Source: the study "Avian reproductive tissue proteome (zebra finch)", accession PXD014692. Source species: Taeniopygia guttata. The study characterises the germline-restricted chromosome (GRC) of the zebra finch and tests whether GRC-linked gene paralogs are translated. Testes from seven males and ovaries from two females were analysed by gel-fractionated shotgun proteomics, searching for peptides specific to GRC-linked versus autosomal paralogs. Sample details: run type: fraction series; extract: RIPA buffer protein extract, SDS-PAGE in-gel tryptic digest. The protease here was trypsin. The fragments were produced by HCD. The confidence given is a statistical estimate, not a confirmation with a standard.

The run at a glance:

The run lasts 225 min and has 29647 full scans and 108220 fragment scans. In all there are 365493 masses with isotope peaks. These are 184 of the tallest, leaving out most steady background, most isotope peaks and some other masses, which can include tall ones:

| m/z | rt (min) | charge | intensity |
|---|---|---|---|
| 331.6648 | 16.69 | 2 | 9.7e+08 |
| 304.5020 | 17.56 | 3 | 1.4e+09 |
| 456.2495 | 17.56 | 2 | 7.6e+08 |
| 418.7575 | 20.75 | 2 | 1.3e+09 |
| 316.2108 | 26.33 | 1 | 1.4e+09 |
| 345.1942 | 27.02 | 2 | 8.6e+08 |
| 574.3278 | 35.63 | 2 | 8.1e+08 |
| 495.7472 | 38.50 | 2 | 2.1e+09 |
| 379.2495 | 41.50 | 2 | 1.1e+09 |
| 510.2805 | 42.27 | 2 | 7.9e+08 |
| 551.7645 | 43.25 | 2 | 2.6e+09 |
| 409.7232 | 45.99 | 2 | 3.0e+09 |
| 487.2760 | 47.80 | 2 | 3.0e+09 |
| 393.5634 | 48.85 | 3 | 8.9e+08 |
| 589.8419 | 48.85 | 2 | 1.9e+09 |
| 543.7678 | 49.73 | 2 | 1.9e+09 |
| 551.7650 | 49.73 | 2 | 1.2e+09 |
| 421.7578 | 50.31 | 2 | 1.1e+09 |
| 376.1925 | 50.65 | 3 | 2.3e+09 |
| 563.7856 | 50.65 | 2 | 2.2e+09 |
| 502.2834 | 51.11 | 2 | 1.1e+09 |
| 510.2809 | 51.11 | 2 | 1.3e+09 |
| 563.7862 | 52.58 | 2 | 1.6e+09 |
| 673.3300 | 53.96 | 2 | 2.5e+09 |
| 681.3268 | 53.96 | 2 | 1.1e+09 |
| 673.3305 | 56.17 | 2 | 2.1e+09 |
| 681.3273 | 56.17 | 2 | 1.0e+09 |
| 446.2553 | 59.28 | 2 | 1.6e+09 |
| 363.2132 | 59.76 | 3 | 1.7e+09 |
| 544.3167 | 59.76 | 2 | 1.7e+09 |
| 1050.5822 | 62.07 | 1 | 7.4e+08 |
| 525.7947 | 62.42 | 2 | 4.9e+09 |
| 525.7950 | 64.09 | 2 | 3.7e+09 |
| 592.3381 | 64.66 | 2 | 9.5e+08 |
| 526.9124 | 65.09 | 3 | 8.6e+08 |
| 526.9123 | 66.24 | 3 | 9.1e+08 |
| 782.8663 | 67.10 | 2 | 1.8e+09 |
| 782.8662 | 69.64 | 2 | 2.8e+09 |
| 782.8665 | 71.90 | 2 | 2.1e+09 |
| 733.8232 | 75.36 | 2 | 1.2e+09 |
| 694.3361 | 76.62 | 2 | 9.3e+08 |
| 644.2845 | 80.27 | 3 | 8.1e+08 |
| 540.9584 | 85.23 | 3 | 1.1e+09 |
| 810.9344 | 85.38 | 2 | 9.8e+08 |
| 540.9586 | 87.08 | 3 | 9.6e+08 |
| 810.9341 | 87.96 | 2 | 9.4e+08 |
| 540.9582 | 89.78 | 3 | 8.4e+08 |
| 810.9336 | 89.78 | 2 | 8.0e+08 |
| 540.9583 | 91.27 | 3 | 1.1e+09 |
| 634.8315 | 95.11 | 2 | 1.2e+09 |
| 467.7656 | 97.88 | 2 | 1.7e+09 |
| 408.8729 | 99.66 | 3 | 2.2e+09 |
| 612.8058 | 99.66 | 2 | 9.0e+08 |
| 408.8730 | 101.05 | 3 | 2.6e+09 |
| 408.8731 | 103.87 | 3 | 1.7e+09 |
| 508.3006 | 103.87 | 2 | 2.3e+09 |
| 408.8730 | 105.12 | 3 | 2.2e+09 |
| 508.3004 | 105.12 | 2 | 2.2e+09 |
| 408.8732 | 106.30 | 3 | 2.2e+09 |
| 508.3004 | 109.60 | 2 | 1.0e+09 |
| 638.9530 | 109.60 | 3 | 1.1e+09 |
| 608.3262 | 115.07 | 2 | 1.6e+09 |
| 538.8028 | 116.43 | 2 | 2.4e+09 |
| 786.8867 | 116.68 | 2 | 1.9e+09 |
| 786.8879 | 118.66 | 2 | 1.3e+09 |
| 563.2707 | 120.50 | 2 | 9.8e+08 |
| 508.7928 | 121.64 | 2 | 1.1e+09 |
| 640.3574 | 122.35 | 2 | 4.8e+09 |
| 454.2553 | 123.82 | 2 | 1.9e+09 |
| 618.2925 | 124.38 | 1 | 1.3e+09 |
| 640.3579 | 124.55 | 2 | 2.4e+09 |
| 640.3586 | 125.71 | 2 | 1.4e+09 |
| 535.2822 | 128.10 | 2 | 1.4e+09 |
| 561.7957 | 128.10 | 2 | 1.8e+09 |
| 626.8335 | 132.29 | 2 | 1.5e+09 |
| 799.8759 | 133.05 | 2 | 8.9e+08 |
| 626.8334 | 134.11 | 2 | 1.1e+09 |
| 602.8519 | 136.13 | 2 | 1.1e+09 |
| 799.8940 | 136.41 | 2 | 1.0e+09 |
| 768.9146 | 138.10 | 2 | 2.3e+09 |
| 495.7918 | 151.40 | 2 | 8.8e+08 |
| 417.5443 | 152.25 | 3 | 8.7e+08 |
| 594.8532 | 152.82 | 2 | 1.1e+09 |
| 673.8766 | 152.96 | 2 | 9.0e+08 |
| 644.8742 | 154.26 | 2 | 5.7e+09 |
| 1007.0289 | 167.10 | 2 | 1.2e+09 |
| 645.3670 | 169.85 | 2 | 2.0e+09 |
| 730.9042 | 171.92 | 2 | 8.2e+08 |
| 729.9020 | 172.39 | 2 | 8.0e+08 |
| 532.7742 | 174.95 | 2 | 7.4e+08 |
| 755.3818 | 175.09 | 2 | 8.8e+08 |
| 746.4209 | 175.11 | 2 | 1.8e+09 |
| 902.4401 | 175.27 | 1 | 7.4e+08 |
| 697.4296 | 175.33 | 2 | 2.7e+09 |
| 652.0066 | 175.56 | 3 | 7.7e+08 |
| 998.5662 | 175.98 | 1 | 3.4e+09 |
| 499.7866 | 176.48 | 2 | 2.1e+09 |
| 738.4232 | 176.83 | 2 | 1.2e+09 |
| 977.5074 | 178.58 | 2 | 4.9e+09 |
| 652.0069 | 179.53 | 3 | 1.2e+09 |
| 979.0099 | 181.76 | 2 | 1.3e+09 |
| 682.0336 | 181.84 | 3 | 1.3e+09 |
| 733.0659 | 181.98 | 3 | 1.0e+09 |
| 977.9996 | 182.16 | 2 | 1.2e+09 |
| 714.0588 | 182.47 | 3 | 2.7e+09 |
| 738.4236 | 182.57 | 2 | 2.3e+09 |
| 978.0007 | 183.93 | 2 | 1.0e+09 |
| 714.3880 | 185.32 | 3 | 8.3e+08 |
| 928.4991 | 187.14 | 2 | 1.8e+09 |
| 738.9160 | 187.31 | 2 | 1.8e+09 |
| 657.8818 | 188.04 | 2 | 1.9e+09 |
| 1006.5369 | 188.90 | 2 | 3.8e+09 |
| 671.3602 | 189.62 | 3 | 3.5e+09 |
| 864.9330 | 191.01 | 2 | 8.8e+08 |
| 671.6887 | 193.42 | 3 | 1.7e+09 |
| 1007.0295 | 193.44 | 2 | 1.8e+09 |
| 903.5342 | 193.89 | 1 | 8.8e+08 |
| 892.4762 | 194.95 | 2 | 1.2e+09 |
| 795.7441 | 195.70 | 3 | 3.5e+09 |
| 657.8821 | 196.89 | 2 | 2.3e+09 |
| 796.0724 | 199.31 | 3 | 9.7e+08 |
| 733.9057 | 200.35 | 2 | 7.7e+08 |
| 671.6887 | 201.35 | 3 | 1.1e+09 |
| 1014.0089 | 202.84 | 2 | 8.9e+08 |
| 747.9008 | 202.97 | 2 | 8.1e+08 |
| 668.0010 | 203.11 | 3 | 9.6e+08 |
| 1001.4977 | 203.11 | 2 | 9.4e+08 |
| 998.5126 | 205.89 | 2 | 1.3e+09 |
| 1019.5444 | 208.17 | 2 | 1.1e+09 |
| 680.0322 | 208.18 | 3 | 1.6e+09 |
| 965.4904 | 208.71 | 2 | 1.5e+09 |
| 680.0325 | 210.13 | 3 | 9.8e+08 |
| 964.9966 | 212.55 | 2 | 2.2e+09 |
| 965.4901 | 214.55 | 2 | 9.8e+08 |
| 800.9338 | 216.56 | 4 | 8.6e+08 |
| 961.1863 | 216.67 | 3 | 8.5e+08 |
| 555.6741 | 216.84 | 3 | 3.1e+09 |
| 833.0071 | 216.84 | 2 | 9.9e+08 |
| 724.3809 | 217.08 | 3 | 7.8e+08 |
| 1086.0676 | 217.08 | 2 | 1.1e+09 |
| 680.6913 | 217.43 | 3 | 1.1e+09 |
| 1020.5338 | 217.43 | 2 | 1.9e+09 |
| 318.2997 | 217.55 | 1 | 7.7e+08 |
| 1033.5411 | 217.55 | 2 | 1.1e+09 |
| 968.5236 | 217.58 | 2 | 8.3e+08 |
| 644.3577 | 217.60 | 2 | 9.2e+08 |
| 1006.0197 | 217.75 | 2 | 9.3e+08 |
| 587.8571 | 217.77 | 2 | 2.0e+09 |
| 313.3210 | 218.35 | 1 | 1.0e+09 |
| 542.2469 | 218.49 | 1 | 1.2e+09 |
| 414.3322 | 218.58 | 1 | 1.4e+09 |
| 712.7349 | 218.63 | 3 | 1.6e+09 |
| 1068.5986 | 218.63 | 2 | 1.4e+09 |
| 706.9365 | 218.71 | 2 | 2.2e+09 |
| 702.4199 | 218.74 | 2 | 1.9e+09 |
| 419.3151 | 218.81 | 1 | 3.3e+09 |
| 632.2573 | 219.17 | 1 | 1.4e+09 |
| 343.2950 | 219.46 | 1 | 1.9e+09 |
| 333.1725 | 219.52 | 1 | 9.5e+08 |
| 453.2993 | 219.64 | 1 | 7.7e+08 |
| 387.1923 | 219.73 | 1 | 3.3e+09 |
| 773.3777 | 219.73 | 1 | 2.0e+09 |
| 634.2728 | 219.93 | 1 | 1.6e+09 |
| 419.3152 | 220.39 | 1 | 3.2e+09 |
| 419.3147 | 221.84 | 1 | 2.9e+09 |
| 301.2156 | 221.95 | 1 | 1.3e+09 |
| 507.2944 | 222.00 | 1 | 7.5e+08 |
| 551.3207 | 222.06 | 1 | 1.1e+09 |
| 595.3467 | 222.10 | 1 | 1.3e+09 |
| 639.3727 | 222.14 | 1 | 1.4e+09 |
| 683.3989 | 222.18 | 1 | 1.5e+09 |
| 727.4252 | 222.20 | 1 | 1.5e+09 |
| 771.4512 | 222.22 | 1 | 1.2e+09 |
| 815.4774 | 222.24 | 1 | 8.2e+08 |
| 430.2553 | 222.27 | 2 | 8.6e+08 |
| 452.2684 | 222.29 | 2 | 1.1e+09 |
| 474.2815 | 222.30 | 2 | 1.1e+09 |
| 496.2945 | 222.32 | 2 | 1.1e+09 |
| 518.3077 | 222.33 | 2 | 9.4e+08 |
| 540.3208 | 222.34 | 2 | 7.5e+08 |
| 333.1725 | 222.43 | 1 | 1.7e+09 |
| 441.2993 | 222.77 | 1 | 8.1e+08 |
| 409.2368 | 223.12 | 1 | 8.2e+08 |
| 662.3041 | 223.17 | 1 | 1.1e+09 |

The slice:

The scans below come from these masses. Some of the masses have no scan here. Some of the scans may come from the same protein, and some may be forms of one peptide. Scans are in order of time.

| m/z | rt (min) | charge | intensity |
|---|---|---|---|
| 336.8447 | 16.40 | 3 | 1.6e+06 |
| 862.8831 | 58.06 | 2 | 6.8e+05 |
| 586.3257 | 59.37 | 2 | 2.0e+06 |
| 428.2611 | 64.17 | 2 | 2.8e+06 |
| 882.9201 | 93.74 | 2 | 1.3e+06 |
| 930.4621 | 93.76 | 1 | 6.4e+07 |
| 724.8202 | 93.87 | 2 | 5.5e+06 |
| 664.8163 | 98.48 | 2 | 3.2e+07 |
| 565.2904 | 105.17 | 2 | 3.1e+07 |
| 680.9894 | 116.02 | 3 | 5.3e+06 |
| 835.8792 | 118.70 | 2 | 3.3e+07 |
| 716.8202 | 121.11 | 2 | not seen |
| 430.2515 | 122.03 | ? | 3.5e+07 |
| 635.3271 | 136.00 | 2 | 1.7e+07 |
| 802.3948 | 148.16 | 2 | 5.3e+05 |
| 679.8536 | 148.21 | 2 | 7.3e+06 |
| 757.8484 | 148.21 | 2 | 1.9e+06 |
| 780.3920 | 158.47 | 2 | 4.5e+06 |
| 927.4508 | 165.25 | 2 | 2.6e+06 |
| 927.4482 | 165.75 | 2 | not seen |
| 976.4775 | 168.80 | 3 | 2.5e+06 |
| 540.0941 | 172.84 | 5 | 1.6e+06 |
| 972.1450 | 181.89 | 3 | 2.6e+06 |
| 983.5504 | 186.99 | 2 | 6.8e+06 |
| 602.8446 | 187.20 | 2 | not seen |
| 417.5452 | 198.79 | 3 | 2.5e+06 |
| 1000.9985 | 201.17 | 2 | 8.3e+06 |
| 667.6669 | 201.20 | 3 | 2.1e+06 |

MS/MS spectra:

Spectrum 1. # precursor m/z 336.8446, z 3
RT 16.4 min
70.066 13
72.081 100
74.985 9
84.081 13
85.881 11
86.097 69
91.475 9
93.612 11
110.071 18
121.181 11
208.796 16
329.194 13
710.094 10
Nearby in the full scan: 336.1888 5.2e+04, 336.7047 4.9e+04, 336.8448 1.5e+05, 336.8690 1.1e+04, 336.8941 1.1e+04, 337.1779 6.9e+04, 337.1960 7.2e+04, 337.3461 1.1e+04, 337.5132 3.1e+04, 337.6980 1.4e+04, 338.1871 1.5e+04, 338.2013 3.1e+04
Possible peptides:
#1 STYRTPQR [low]
Peak annotations: 70.066 (Imm-P), 329.194 (y(5)^2+)

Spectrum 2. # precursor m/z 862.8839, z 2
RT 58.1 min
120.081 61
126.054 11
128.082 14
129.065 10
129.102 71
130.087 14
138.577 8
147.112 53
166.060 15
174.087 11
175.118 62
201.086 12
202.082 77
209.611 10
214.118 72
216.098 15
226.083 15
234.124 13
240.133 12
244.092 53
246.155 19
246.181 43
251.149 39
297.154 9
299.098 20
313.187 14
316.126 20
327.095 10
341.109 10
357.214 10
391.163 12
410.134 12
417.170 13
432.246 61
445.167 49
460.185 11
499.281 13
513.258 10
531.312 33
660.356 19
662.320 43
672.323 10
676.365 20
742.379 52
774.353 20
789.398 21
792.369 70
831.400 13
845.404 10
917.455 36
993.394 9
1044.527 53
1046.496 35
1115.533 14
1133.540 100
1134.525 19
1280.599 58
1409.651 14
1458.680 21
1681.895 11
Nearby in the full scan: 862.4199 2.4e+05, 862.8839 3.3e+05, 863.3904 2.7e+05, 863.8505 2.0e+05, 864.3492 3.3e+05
Possible peptides:
#1 NSNEFSEQEEVGEVK [high]
Peak annotations: 1133.540 (y(10)), 202.082 (b(2)), 129.102 (y(1)-H2O), 120.081 (Imm-F), 432.246 (y(4)), 1280.599 (y(11)), 244.092 (int NE), 147.112 (y(1)), 445.167 (b(4)), 246.181 (y(2)), 917.455 (y(8)), 1046.496 (y(9)), 531.312 (y(5)), 789.398 (y(7)), 299.098 (b(3)-NH3), 316.126 (b(3)), 660.356 (y(6)), 216.098 (int NE-CO), 226.083 (int NE-H2O), 130.087 (y(1)-NH3), 1115.533 (y(10)-H2O), 1409.651 (y(12)), 417.170 (a(4)), 391.163 (int NEF), 174.087 (a(2)), 357.214 (y(3)-H2O)

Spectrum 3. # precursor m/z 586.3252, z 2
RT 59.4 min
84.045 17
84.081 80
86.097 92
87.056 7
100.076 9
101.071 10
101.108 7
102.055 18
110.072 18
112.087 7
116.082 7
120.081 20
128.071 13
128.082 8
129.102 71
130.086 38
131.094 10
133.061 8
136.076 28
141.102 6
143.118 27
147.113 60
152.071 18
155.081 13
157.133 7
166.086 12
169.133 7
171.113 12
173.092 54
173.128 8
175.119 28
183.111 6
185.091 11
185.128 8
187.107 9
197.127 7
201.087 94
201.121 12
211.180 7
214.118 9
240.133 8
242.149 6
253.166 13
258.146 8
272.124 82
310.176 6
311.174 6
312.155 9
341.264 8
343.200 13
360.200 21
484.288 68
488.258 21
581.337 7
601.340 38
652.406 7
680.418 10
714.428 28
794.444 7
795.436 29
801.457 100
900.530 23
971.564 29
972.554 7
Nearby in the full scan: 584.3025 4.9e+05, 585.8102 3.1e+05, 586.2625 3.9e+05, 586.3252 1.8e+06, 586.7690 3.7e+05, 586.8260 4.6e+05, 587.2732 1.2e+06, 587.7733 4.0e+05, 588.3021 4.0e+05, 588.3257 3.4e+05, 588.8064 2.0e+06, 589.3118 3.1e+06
Possible peptides:
#1 AEAVSLLQGQR [high]
Peak annotations: 801.457 (y(7)), 201.087 (b(2)), 86.097 (Imm-L/I), 272.124 (b(3)), 173.092 (a(2)), 601.340 (y(5)), 971.564 (y(9)), 175.119 (y(1)), 714.428 (y(6)), 143.118 (int AV-CO), 900.530 (y(8)), 360.200 (y(3)), 488.258 (y(4)), 102.055 (Imm-E), 84.045 (Imm-E-H2O), 171.113 (int AV), 101.071 (Imm-Q), 187.107 (int VS), 258.146 (int AVS), 240.133 (int AVS-H2O), 112.087 (Imm-R-NH3), 794.444 (b(8)-H2O), 242.149 (int LQ)

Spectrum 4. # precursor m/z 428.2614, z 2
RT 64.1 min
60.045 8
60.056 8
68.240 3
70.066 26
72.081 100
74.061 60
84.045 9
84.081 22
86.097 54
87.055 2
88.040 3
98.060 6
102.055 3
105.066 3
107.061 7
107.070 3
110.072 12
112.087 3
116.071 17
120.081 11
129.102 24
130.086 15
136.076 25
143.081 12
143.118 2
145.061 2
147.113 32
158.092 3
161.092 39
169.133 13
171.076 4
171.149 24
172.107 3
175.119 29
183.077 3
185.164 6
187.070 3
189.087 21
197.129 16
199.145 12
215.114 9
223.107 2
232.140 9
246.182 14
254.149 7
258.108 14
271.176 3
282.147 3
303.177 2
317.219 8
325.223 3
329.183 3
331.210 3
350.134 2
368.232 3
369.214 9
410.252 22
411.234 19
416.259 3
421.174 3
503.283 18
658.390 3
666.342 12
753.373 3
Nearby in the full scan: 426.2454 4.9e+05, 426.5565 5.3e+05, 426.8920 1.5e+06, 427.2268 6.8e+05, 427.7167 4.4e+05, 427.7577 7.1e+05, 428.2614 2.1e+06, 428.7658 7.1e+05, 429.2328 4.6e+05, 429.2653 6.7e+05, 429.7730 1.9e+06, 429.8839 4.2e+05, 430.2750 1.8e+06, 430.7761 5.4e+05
Possible peptides:
#1 (+26.02)-GIGRITGR [fairly high]
Peak annotations: 74.061 (Imm-T), 86.097 (Imm-L/I), 175.119 (y(1)), 410.252 (b(4)), 197.129 (b(2)), 169.133 (a(2)), 232.140 (y(2)), 215.114 (y(2)-NH3), 84.045 (b(1)), 254.149 (b(3)), 158.092 (y(1)-NH3), 112.087 (Imm-R-NH3)

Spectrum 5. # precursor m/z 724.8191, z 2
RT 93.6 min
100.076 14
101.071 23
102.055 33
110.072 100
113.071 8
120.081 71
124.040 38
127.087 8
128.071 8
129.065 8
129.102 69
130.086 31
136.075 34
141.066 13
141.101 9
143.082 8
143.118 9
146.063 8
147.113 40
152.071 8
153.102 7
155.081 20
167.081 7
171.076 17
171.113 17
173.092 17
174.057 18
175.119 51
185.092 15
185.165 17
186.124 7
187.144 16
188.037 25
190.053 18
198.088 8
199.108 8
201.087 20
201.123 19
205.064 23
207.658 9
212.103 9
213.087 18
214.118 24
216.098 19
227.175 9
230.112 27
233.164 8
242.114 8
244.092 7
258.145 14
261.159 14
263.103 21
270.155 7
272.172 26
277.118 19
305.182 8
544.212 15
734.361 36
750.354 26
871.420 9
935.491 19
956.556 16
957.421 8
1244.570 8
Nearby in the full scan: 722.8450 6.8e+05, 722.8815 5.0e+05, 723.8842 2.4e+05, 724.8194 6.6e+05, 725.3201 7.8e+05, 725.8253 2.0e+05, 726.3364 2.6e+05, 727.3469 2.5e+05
Possible peptides:
#1 GM(+15.99)TSVDDFFQGTK [fairly high]
Peak annotations: 120.081 (Imm-F), 129.102 (y(1)-H2O), 147.113 (y(1)), 130.086 (y(1)-NH3), 101.071 (Imm-Q), 205.064 (b(2)), 141.066 (b(2)-CH4SO), 957.421 (y(8)), 1244.570 (y(11)), 305.182 (y(3)), 242.114 (b(3)-CH4SO)

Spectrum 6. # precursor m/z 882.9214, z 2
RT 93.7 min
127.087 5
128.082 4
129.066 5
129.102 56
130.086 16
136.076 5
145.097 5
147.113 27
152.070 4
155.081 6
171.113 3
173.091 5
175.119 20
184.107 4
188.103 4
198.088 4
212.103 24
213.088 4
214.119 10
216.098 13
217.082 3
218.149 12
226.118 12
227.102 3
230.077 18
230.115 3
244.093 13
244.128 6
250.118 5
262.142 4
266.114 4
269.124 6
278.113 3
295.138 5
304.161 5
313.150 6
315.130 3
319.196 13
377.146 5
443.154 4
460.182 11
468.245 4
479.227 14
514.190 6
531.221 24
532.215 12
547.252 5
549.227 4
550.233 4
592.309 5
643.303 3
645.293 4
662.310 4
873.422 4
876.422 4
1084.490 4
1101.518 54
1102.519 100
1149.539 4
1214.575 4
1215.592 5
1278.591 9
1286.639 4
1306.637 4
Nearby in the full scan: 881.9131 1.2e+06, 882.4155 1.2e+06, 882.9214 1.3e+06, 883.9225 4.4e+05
Possible peptides:
#1 DNFTAIPEGTNGIEER via the M+2 peak [fairly high]
Peak annotations: 1102.519 (y(10) isotope), 1101.518 (y(10)), 531.221 (b(5)-H2O), 175.119 (y(1)), 230.077 (b(2)), 460.182 (b(4)-H2O), 377.146 (b(3)), 304.161 (y(2)), 550.233 (b(5) isotope), 549.227 (b(5)), 645.293 (b(6)-NH3), 1084.490 (y(10)-NH3), 662.310 (b(6))

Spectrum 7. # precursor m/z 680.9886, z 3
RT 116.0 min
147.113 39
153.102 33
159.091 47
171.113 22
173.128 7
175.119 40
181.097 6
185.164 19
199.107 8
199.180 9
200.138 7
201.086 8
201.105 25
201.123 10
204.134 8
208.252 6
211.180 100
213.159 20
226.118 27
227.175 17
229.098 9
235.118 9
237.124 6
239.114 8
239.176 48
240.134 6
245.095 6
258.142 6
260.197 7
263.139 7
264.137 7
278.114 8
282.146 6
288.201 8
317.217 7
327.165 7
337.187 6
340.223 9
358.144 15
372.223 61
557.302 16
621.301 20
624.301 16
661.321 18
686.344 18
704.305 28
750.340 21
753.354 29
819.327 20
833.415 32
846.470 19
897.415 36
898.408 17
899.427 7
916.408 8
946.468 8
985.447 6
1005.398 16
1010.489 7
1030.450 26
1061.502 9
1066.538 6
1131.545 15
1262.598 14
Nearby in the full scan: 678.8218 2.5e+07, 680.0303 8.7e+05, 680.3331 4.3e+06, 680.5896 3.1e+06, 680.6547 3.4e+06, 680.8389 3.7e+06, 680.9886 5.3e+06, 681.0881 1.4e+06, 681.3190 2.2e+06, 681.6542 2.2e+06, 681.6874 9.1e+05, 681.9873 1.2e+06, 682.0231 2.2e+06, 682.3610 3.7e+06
Possible peptides:
#1 THQSVAEYNIFEGM(+15.99)ELR via the M+1 peak [high]
Peak annotations: 175.119 (y(1)), 897.415 (y(7)), 833.415 (y(7)-CH4SO), 753.354 (b(7)), 1030.450 (b(9)), 750.340 (y(6)), 621.301 (y(5)), 686.344 (y(6)-CH4SO), 898.408 (b(8)-H2O), 624.301 (b(6)), 557.302 (y(5)-CH4SO), 288.201 (y(2)), 239.114 (b(2)), 916.408 (b(8)), 1010.489 (y(8)), 240.134 (int SVA-H2O), 258.142 (int SVA)

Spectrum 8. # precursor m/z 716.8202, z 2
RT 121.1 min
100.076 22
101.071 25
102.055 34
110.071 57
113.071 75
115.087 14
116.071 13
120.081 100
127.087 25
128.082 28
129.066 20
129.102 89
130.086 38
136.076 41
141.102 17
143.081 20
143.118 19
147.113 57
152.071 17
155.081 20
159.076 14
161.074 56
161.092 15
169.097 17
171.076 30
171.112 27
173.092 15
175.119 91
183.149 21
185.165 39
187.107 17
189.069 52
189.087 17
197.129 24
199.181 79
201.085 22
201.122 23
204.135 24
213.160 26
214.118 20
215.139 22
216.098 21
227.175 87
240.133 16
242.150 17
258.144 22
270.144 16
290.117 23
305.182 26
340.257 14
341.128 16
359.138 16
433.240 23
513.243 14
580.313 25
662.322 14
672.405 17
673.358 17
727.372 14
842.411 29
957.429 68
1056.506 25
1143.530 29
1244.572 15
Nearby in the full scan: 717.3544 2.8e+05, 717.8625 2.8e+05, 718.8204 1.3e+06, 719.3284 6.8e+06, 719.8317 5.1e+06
Relative to scan 5, the neutral mass is about 16.00 Da lighter. The peaks in common include that scan's y(1), y(3), y(8) and y(11). Moved by the same mass: scan 5's b(2) to 189.069.
Possible peptides:
#1 GMTSVDDFFQGTK [fairly high]
Peak annotations: 120.081 (Imm-F), 129.102 (y(1)-H2O), 957.429 (y(8)), 147.113 (y(1)), 161.074 (a(2)), 189.069 (b(2)), 130.086 (y(1)-NH3), 842.411 (y(7)), 1143.530 (y(10)), 305.182 (y(3)), 580.313 (y(5)), 101.071 (Imm-Q), 1056.506 (y(9)), 290.117 (b(3)), 433.240 (y(4)), 359.138 (b(4)-H2O), 1244.572 (y(11)), 727.372 (y(6))

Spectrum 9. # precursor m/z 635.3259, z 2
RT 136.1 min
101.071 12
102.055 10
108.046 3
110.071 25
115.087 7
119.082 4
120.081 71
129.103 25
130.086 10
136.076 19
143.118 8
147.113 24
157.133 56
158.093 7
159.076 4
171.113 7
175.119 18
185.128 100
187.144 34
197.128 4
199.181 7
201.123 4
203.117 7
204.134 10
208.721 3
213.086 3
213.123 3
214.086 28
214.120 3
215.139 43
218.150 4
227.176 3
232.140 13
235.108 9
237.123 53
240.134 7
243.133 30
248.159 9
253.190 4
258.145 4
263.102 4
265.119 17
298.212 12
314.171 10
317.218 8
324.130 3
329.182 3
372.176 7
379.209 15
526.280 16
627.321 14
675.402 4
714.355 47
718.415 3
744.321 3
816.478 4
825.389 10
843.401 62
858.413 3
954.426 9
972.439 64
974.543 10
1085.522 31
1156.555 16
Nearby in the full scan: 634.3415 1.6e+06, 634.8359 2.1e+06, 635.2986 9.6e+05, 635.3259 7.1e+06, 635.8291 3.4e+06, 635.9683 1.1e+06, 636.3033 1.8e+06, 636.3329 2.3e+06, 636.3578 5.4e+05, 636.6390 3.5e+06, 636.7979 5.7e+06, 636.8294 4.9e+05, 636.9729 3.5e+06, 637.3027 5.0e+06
Possible peptides:
#1 LALEESTFFGR [high]
Peak annotations: 185.128 (b(2)), 120.081 (Imm-F), 972.439 (y(8)), 843.401 (y(7)), 157.133 (a(2)), 714.355 (y(6)), 215.139 (int LE-CO), 1085.522 (y(9)), 243.133 (int LE), 175.119 (y(1)), 526.280 (y(4)), 1156.555 (y(10)), 379.209 (y(3)), 627.321 (y(5)), 232.140 (y(2)), 298.212 (b(3)), 825.389 (y(7)-H2O), 314.171 (y(5)^2+), 102.055 (Imm-E), 954.426 (y(8)-H2O), 158.093 (y(1)-NH3), 372.176 (int LEE)

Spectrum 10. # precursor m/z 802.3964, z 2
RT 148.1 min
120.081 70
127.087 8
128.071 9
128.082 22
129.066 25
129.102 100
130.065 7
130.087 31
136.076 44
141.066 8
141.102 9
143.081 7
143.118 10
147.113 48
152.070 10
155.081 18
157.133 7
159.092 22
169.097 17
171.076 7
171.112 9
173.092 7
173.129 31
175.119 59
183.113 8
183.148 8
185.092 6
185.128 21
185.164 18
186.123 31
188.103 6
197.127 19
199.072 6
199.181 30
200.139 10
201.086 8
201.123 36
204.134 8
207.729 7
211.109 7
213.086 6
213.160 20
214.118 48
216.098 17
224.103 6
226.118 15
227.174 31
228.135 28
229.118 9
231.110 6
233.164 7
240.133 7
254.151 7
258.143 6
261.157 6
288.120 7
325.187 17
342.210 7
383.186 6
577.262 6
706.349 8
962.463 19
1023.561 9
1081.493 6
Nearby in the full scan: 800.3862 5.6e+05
Possible peptides:
#1 EVLNWNAASEAFPR [fairly high]
Peak annotations: 120.081 (Imm-F), 175.119 (y(1)), 201.123 (a(2)), 159.092 (Imm-W), 962.463 (y(9)), 229.118 (b(2)), 706.349 (y(6)), 211.109 (b(2)-H2O), 288.120 (int ASE)

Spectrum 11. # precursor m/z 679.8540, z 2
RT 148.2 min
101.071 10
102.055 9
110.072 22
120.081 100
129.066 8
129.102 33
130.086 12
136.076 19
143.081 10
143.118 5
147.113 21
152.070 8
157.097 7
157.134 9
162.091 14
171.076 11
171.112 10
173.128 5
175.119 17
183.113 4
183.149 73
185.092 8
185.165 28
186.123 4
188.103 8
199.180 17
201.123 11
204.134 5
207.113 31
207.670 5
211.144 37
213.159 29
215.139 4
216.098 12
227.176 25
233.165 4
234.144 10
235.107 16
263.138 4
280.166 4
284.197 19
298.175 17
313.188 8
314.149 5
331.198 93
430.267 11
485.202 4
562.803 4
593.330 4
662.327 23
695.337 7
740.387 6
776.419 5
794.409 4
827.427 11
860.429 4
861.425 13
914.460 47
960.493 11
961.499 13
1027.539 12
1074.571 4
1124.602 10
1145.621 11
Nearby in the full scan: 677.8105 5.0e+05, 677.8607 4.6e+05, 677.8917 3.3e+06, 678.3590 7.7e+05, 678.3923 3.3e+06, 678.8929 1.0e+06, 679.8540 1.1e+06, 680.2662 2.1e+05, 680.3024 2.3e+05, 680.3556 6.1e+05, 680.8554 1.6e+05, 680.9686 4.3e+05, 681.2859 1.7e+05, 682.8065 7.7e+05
Possible peptides:
#1 FSPLSSFYVPSK [high]
Peak annotations: 120.081 (Imm-F), 331.198 (y(3)), 183.149 (int PL-CO), 914.460 (y(8)), 211.144 (int PL), 129.102 (y(1)-H2O), 207.113 (a(2)), 147.113 (y(1)), 136.076 (Imm-Y), 298.175 (int SPL), 235.107 (b(2)), 130.086 (y(1)-NH3), 1027.539 (y(9)), 430.267 (y(4)), 201.123 (int LS), 827.427 (y(7)), 234.144 (y(2)), 1124.602 (y(10)), 185.092 (int SP), 313.188 (y(3)-H2O), 695.337 (int PLSSFY), 157.097 (int SP-CO), 740.387 (y(6)), 173.128 (int LS-CO), 314.149 (b(3)-H2O), 280.166 (int SPL-H2O), 263.138 (int YV), 562.803 (y(10)^2+), 485.202 (int SSFY), 593.330 (y(5)), 183.113 (int LS-H2O)

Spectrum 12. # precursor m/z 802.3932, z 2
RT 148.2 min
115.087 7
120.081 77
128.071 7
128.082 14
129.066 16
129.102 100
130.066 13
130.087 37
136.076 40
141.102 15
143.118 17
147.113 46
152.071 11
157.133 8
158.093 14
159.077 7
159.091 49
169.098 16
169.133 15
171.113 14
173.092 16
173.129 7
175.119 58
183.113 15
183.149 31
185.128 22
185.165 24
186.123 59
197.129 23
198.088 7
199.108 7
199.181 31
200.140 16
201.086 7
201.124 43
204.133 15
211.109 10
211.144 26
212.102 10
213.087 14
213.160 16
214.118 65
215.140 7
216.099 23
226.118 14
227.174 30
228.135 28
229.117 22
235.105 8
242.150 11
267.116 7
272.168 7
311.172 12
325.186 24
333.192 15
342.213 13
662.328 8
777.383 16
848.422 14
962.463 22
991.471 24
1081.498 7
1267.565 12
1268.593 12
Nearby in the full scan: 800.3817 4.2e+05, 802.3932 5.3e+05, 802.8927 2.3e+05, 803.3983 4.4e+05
The same precursor as scan 10 and at about the same time. Shared peaks include scan 10's b(2), y(1) and y(9).
Possible peptides:
#1 EVLNWNAASEAFPR [fairly high]
Peak annotations: 120.081 (Imm-F), 175.119 (y(1)), 159.091 (Imm-W), 201.124 (a(2)), 962.463 (y(9)), 229.117 (b(2)), 777.383 (y(7)), 158.093 (y(1)-NH3), 848.422 (y(8)), 211.109 (b(2)-H2O), 272.168 (y(2))

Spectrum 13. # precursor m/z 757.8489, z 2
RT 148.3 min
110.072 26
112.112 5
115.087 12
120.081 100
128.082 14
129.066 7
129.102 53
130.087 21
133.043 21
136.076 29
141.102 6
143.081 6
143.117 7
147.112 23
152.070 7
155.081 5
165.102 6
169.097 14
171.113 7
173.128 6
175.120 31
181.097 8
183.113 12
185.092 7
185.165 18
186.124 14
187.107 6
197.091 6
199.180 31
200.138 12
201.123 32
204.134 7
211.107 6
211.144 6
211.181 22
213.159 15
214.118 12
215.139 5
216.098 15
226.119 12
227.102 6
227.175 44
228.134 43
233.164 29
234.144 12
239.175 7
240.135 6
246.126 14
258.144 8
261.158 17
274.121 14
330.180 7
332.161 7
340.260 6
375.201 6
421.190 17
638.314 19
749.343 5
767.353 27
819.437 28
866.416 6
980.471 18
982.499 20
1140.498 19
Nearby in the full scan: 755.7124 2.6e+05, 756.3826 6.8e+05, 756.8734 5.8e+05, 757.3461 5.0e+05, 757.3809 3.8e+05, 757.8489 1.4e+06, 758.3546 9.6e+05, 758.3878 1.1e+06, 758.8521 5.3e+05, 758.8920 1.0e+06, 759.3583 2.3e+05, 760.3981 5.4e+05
Possible peptides:
#1 GGLFC(+57.02)NVEGAFESK [high]
Peak annotations: 120.081 (Imm-F), 129.102 (y(1)-H2O), 228.134 (b(3)), 767.353 (y(7)), 147.112 (y(1)), 130.087 (y(1)-NH3), 133.043 (Imm-C(cam)), 638.314 (y(6)), 1140.498 (y(10)), 980.471 (y(9)), 421.190 (int LFC(+57.02)), 234.144 (y(2)), 200.138 (a(3)), 375.201 (b(4)), 866.416 (y(8)), 749.343 (p-NH3^2+)

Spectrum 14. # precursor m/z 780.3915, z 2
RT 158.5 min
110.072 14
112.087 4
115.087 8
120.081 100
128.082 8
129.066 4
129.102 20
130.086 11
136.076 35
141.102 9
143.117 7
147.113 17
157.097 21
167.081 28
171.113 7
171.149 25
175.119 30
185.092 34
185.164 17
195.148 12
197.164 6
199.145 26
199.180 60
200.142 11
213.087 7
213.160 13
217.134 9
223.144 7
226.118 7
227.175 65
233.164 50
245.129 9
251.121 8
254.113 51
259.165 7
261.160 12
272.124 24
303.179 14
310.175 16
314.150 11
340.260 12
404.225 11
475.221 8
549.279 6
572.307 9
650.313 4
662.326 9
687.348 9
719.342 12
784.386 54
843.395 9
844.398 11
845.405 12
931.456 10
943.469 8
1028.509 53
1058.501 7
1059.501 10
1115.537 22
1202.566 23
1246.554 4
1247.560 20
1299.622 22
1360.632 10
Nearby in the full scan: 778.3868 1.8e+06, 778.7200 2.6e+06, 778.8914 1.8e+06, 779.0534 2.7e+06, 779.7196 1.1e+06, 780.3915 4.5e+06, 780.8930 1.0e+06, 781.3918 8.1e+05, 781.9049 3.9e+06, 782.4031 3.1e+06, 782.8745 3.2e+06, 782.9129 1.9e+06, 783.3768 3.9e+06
Possible peptides:
#1 FLPSSPFPDYVYK [high]
Peak annotations: 120.081 (Imm-F), 784.386 (y(6)), 1028.509 (y(8)), 254.113 (int PSS-H2O), 233.164 (a(2)), 136.076 (Imm-Y), 272.124 (int PSS), 1202.566 (y(10)), 1299.622 (y(11)), 1115.537 (y(9)), 129.102 (y(1)-H2O), 147.113 (y(1)), 310.175 (y(2)), 719.342 (int PFPDYV), 261.160 (b(2)), 130.086 (y(1)-NH3), 931.456 (y(7)), 572.307 (y(4)), 475.221 (int PDYV), 650.313 (y(11)^2+)

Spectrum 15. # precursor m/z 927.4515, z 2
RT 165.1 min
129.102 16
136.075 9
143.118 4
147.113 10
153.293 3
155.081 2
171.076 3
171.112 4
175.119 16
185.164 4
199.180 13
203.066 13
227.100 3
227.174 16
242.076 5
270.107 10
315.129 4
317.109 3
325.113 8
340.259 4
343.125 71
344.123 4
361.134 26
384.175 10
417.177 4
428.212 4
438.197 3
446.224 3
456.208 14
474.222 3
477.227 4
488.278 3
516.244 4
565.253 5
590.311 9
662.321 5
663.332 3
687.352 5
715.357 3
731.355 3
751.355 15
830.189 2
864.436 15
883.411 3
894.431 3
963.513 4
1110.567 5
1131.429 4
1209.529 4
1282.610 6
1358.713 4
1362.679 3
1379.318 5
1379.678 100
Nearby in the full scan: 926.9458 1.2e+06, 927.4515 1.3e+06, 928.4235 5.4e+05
Possible peptides:
#1 DSGTIPGDFVLSVSESSR via the M+1 peak [high]
Peak annotations: 1379.678 (y(13)), 343.125 (b(4)-H2O), 361.134 (b(4)), 175.119 (y(1)), 751.355 (y(7)), 864.436 (y(8)), 456.208 (b(5)-H2O), 203.066 (b(2)), 270.107 (int PGD), 1282.610 (y(12)), 565.253 (y(5)), 1110.567 (y(10)), 242.076 (b(3)-H2O), 963.513 (y(9)), 516.244 (int PGDFV), 417.177 (int PGDF), 474.222 (b(5)), 446.224 (a(5)), 1362.679 (y(13)-NH3), 155.081 (int PG)

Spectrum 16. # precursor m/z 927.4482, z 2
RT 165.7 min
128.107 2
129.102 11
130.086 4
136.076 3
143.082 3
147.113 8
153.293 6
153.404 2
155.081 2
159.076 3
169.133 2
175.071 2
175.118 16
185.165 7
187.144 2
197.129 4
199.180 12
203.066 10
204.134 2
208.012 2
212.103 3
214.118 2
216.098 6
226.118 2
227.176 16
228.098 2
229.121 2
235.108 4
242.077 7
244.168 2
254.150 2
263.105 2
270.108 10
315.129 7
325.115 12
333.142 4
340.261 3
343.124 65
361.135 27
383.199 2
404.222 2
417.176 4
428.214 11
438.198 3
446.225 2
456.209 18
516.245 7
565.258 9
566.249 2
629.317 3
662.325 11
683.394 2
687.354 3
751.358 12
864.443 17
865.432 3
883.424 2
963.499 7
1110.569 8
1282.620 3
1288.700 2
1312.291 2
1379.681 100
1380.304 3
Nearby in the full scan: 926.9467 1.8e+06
Possible peptides:
#1 DSGTIPGDFVLSVSESSR via the M+1 peak [high]
Peak annotations: 1379.681 (y(13)), 343.124 (b(4)-H2O), 361.135 (b(4)), 456.209 (b(5)-H2O), 864.443 (y(8)), 175.118 (y(1)), 751.358 (y(7)), 270.108 (int PGD), 203.066 (b(2)), 565.258 (y(5)), 1110.569 (y(10)), 516.245 (int PGDFV), 963.499 (y(9)), 242.077 (b(3)-H2O), 333.142 (a(4)), 417.176 (int PGDF), 1282.620 (y(12)), 159.076 (int GT), 175.071 (a(2)), 155.081 (int PG)

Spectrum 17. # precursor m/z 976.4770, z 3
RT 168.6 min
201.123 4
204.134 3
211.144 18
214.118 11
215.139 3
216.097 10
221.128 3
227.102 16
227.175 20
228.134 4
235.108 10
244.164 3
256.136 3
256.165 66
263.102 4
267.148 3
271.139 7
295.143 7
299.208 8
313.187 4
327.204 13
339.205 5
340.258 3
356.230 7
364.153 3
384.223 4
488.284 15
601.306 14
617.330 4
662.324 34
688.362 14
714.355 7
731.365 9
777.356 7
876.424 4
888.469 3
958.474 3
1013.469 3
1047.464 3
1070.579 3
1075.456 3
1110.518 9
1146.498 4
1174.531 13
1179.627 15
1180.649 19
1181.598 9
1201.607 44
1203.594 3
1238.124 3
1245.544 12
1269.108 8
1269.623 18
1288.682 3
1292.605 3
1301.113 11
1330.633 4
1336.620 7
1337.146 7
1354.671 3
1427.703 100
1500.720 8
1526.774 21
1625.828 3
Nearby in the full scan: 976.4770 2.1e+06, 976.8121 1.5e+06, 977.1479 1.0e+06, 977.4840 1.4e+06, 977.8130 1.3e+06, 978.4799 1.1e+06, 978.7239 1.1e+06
Possible peptides:
#1 AALAGGTTM(+15.99)IM(+15.99)DHVVPEPESSLAEALER [fairly high]
Peak annotations: 1427.703 (y(13)), 256.165 (b(3)), 1201.607 (y(11)), 1526.774 (y(14)), 227.102 (int PE), 488.284 (y(4)), 601.306 (y(11)^2+), 688.362 (y(6)), 327.204 (b(4)), 1301.113 (y(24)^2+), 216.097 (int GGT), 299.208 (a(4)), 1500.720 (b(15)), 1269.108 (y(24)-CH4SO^2+), 1336.620 (y(25)^2+), 356.230 (a(5)), 714.355 (y(13)^2+), 617.330 (y(5)), 201.123 (int SL), 384.223 (b(5)), 313.187 (int ALAG), 1292.605 (y(24)-NH3^2+), 958.474 (y(9)-NH3), 888.469 (y(8)), 1625.828 (y(15))

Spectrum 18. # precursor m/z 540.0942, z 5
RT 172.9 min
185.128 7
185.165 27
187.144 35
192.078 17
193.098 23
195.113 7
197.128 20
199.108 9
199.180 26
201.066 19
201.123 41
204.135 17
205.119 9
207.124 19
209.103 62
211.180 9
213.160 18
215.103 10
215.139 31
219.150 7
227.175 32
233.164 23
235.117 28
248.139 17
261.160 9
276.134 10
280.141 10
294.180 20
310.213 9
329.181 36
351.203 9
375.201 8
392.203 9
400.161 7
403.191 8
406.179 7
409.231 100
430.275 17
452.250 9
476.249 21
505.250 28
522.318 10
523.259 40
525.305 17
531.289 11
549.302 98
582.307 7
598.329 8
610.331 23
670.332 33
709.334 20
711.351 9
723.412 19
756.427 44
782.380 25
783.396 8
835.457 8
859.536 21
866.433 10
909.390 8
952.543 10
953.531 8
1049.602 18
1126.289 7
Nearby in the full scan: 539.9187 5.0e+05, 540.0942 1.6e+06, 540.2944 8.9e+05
Possible peptides:
#1 AHAGSVFLTLLHFDHPPVPHIPHR via the M+1 peak [fairly high]
Peak annotations: 409.231 (y(3)), 209.103 (b(2)), 756.427 (y(6)), 523.259 (b(6)), 670.332 (b(7)), 505.250 (b(6)-H2O), 294.180 (int PPV), 1049.602 (y(9)), 525.305 (y(9)^2+), 522.318 (y(4)), 952.543 (y(8)), 280.141 (b(3)), 392.203 (y(3)-NH3), 205.119 (y(3)^2+), 400.161 (int HFD), 406.179 (b(5)-H2O)

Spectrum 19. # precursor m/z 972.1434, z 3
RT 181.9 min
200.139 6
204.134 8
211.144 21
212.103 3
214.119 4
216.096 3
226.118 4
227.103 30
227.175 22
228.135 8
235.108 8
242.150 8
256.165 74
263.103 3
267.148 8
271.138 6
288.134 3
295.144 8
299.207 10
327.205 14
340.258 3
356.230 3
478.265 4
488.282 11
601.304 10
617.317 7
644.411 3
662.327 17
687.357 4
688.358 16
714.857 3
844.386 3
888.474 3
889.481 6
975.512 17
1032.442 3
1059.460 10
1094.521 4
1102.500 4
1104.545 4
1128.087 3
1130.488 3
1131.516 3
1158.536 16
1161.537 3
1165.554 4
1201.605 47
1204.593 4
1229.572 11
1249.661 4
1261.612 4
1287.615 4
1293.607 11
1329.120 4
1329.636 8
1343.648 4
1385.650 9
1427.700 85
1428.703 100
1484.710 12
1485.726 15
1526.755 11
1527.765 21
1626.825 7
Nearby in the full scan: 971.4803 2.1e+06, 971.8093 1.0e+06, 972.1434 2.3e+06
Possible peptides:
#1 AALAGGTTM(+15.99)IMDHVVPEPESSLAEALER via the M+3 peak [low]
#2 AALAGGTTMIM(+15.99)DHVVPEPESSLAEALER via the M+3 peak [very low]
Peak annotations for the first candidate: 1428.703 (y(13) isotope), 1427.700 (y(13)), 256.165 (b(3)), 1201.605 (y(11)), 227.103 (int PE), 1527.765 (y(14) isotope), 975.512 (y(9)), 688.358 (y(6)), 327.205 (b(4)), 1484.710 (b(15)), 1526.755 (y(14)), 488.282 (y(4)), 299.207 (a(4)), 601.304 (y(11)^2+), 1385.650 (b(14)), 242.150 (int LAG), 617.317 (y(5)), 889.481 (y(8) isotope), 1104.545 (y(10)), 1131.516 (b(12)-H2O), 888.474 (y(8)), 216.096 (int GGT)

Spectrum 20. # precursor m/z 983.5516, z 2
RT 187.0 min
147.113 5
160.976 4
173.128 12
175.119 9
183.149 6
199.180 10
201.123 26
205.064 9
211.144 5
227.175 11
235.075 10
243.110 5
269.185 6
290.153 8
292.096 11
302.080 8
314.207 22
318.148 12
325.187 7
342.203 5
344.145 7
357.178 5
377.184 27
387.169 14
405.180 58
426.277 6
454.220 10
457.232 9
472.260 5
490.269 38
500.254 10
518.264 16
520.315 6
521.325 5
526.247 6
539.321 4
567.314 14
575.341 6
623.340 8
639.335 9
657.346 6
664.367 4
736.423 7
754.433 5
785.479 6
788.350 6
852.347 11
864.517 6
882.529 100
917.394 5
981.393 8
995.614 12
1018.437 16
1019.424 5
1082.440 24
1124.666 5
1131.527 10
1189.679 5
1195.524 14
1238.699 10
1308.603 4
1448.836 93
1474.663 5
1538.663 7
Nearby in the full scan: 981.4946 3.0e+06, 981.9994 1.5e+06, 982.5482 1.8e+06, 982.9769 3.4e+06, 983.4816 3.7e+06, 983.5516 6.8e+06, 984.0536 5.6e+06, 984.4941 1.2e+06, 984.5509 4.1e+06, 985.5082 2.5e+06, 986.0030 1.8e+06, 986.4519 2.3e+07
Possible peptides:
#1 ISM(+15.99)GIPLNELPPLSVELK [high]
Peak annotations: 882.529 (y(8)), 1448.836 (y(13)), 405.180 (b(4)), 490.269 (a(5)), 377.184 (a(4)), 201.123 (b(2)), 518.264 (b(5)), 567.314 (int PLNEL), 387.169 (b(4)-H2O), 995.614 (y(9)), 173.128 (a(2)), 318.148 (int M(+15.99)GI), 292.096 (int SM(+15.99)G), 1238.699 (y(11)), 500.254 (b(5)-H2O), 235.075 (int SM(+15.99)), 205.064 (int M(+15.99)G), 623.340 (int PPLSVE), 325.187 (int PLN), 183.149 (int IP-CO), 785.479 (y(7)), 864.517 (y(8)-H2O), 575.341 (y(5)), 342.203 (int VEL), 147.113 (y(1)), 211.144 (int IP), 357.178 (int LNE), 1124.666 (y(10)), 664.367 (int PLNELP)
Another precursor seems to contribute: SLLLDDLLTESEDM(+15.99)AQR (2+), giving 175.119 (y(1)), 314.207 (b(3)), 657.346 (b(6)), 852.347 (y(7)), 981.393 (y(8)), 1082.440 (y(9)), 1195.524 (y(10)), 1308.603 (y(11)), 1538.663 (y(13))

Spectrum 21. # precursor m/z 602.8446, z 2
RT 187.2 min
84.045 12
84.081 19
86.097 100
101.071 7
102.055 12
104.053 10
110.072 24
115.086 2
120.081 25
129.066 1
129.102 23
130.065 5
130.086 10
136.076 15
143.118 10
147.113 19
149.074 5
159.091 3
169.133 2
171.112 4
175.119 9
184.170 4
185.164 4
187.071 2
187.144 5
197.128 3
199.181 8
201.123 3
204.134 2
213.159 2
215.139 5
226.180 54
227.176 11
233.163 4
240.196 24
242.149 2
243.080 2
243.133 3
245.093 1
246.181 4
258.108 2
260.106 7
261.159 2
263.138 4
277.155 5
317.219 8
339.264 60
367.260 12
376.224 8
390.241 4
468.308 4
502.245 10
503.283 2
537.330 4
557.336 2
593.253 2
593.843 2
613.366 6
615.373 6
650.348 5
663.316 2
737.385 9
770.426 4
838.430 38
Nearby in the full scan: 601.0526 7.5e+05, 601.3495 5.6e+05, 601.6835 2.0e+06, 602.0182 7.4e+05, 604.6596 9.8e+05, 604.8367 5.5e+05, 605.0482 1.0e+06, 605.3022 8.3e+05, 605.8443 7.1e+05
Possible peptides: not identified

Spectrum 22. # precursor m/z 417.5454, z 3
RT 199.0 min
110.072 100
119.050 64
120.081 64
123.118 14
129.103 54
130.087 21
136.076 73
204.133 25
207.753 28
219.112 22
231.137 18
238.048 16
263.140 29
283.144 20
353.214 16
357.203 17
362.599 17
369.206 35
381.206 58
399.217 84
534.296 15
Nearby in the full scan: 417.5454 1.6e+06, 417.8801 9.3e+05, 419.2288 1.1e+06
Possible peptides:
#1 KIM(+15.99)ERDDAAGK via the M+1 peak [low]
Peak annotations: 129.103 (y(1)-H2O), 204.133 (y(2)), 130.087 (y(1)-NH3)

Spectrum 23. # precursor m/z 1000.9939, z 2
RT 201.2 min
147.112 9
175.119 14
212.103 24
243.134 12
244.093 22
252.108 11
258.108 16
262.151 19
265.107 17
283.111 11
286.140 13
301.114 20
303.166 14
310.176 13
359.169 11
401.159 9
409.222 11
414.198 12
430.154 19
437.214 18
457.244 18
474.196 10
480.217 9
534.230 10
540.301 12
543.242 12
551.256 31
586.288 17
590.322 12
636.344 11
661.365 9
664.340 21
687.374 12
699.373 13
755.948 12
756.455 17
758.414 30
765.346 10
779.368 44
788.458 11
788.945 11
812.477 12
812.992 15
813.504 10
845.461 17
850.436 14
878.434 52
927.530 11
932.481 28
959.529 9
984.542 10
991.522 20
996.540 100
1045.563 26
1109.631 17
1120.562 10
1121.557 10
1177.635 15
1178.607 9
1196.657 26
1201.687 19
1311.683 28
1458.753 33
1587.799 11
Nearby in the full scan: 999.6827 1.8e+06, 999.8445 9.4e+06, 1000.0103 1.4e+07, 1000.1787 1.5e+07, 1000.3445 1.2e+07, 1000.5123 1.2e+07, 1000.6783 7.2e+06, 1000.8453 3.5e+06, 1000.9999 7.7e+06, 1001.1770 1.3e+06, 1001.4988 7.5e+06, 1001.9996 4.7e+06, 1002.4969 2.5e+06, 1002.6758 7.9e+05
Possible peptides:
#1 IGDQEFDSLPSLLEFYK [high]
Peak annotations: 996.540 (y(8)), 1458.753 (y(12)), 1311.683 (y(11)), 1196.657 (y(10)), 301.114 (int GDQ), 430.154 (int GDQE), 457.244 (y(3)), 1109.631 (y(9)), 586.288 (y(4)), 699.373 (y(5)), 286.140 (b(3)), 310.176 (y(2)), 543.242 (b(5)), 414.198 (b(4)), 590.322 (y(10)-NH3^2+), 687.374 (int PSLLEF), 540.301 (int PSLLE), 1587.799 (y(13)), 147.112 (y(1))

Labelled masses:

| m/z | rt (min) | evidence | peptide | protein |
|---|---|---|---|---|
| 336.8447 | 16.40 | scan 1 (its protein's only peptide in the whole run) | STYRTPQR (uncertain) | BRCA2, if the peptide is right (rests on one peptide) |
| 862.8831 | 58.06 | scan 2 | NSNEFSEQEEVGEVK | RNA binding motif protein 44 (A0A674H6T1) |
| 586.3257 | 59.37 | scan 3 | AEAVSLLQGQR | CRK |
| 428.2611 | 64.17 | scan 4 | (+26.02)-GIGRITGR | Tubulin-specific chaperone D (A0A674GL87) |
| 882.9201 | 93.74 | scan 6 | DNFTAIPEGTNGIEER via the M+2 peak | DPYSL3 |
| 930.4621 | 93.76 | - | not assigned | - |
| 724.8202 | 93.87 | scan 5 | GM(+15.99)TSVDDFFQGTK | DPYSL3 |
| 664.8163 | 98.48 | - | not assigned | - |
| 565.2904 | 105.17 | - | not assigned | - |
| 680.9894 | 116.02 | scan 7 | THQSVAEYNIFEGM(+15.99)ELR via the M+1 peak | DPYSL3 |
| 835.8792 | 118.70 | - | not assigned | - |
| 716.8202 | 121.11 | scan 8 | GMTSVDDFFQGTK | DPYSL3 |
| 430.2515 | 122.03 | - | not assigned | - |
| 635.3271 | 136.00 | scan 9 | LALEESTFFGR | RNA binding motif protein 44 (A0A674H6T1) |
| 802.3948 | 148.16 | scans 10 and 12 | EVLNWNAASEAFPR | Tubulin-specific chaperone D (A0A674GL87) |
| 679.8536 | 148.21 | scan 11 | FSPLSSFYVPSK | RNA binding motif protein 44 (A0A674H6T1) |
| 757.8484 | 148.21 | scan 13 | GGLFC(+57.02)NVEGAFESK | DPYSL3 |
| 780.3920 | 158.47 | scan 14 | FLPSSPFPDYVYK | DPYSL3 |
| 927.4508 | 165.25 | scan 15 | DSGTIPGDFVLSVSESSR via the M+1 peak | CRK |
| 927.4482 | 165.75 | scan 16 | DSGTIPGDFVLSVSESSR via the M+1 peak | CRK |
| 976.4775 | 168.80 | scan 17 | AALAGGTTM(+15.99)IM(+15.99)DHVVPEPESSLAEALER | DPYSL3 |
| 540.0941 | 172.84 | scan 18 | AHAGSVFLTLLHFDHPPVPHIPHR via the M+1 peak | Tubulin-specific chaperone D (A0A674GL87) |
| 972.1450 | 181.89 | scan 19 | AALAGGTTM(+15.99)IMDHVVPEPESSLAEALER via the M+3 peak (site uncertain) | DPYSL3 |
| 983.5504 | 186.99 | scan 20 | ISM(+15.99)GIPLNELPPLSVELK | RNA binding motif protein 44 (A0A674H6T1) |
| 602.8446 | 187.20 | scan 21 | not assigned | - |
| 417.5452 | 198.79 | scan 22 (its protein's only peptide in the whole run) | KIM(+15.99)ERDDAAGK via the M+1 peak (uncertain) | BRCA2, if the peptide is right (rests on one peptide) |
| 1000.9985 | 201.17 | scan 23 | IGDQEFDSLPSLLEFYK | CRK |
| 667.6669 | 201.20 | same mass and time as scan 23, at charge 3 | IGDQEFDSLPSLLEFYK | CRK |

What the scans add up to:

- Scans 2, 9, 11 and 20: 4 peptides of RNA binding motif protein 44 (A0A674H6T1). These scans cover residues 43-57, 312-322 and 351-380 of its 618 residues.
- Scans 3, 15, 16 and 23: 3 peptides of Adapter molecule crk (CRK, A0A674GXC1). These scans cover residues 21-31, 39-56 and 90-106 of its 305 residues.
- Scans 4, 10, 12 and 18: 3 peptides of Tubulin-specific chaperone D (A0A674GL87). These scans cover residues 384-391, 896-919 and 932-945 of its 992 residues.
- Scans 5, 6, 7, 8, 13, 14, 17 and 19: 6 peptides of Dihydropyrimidinase like 3 (DPYSL3, A0A674GBX1). These scans cover residues 30-43, 169-209, 433-448, 511-527 and 555-567 of its 638 residues.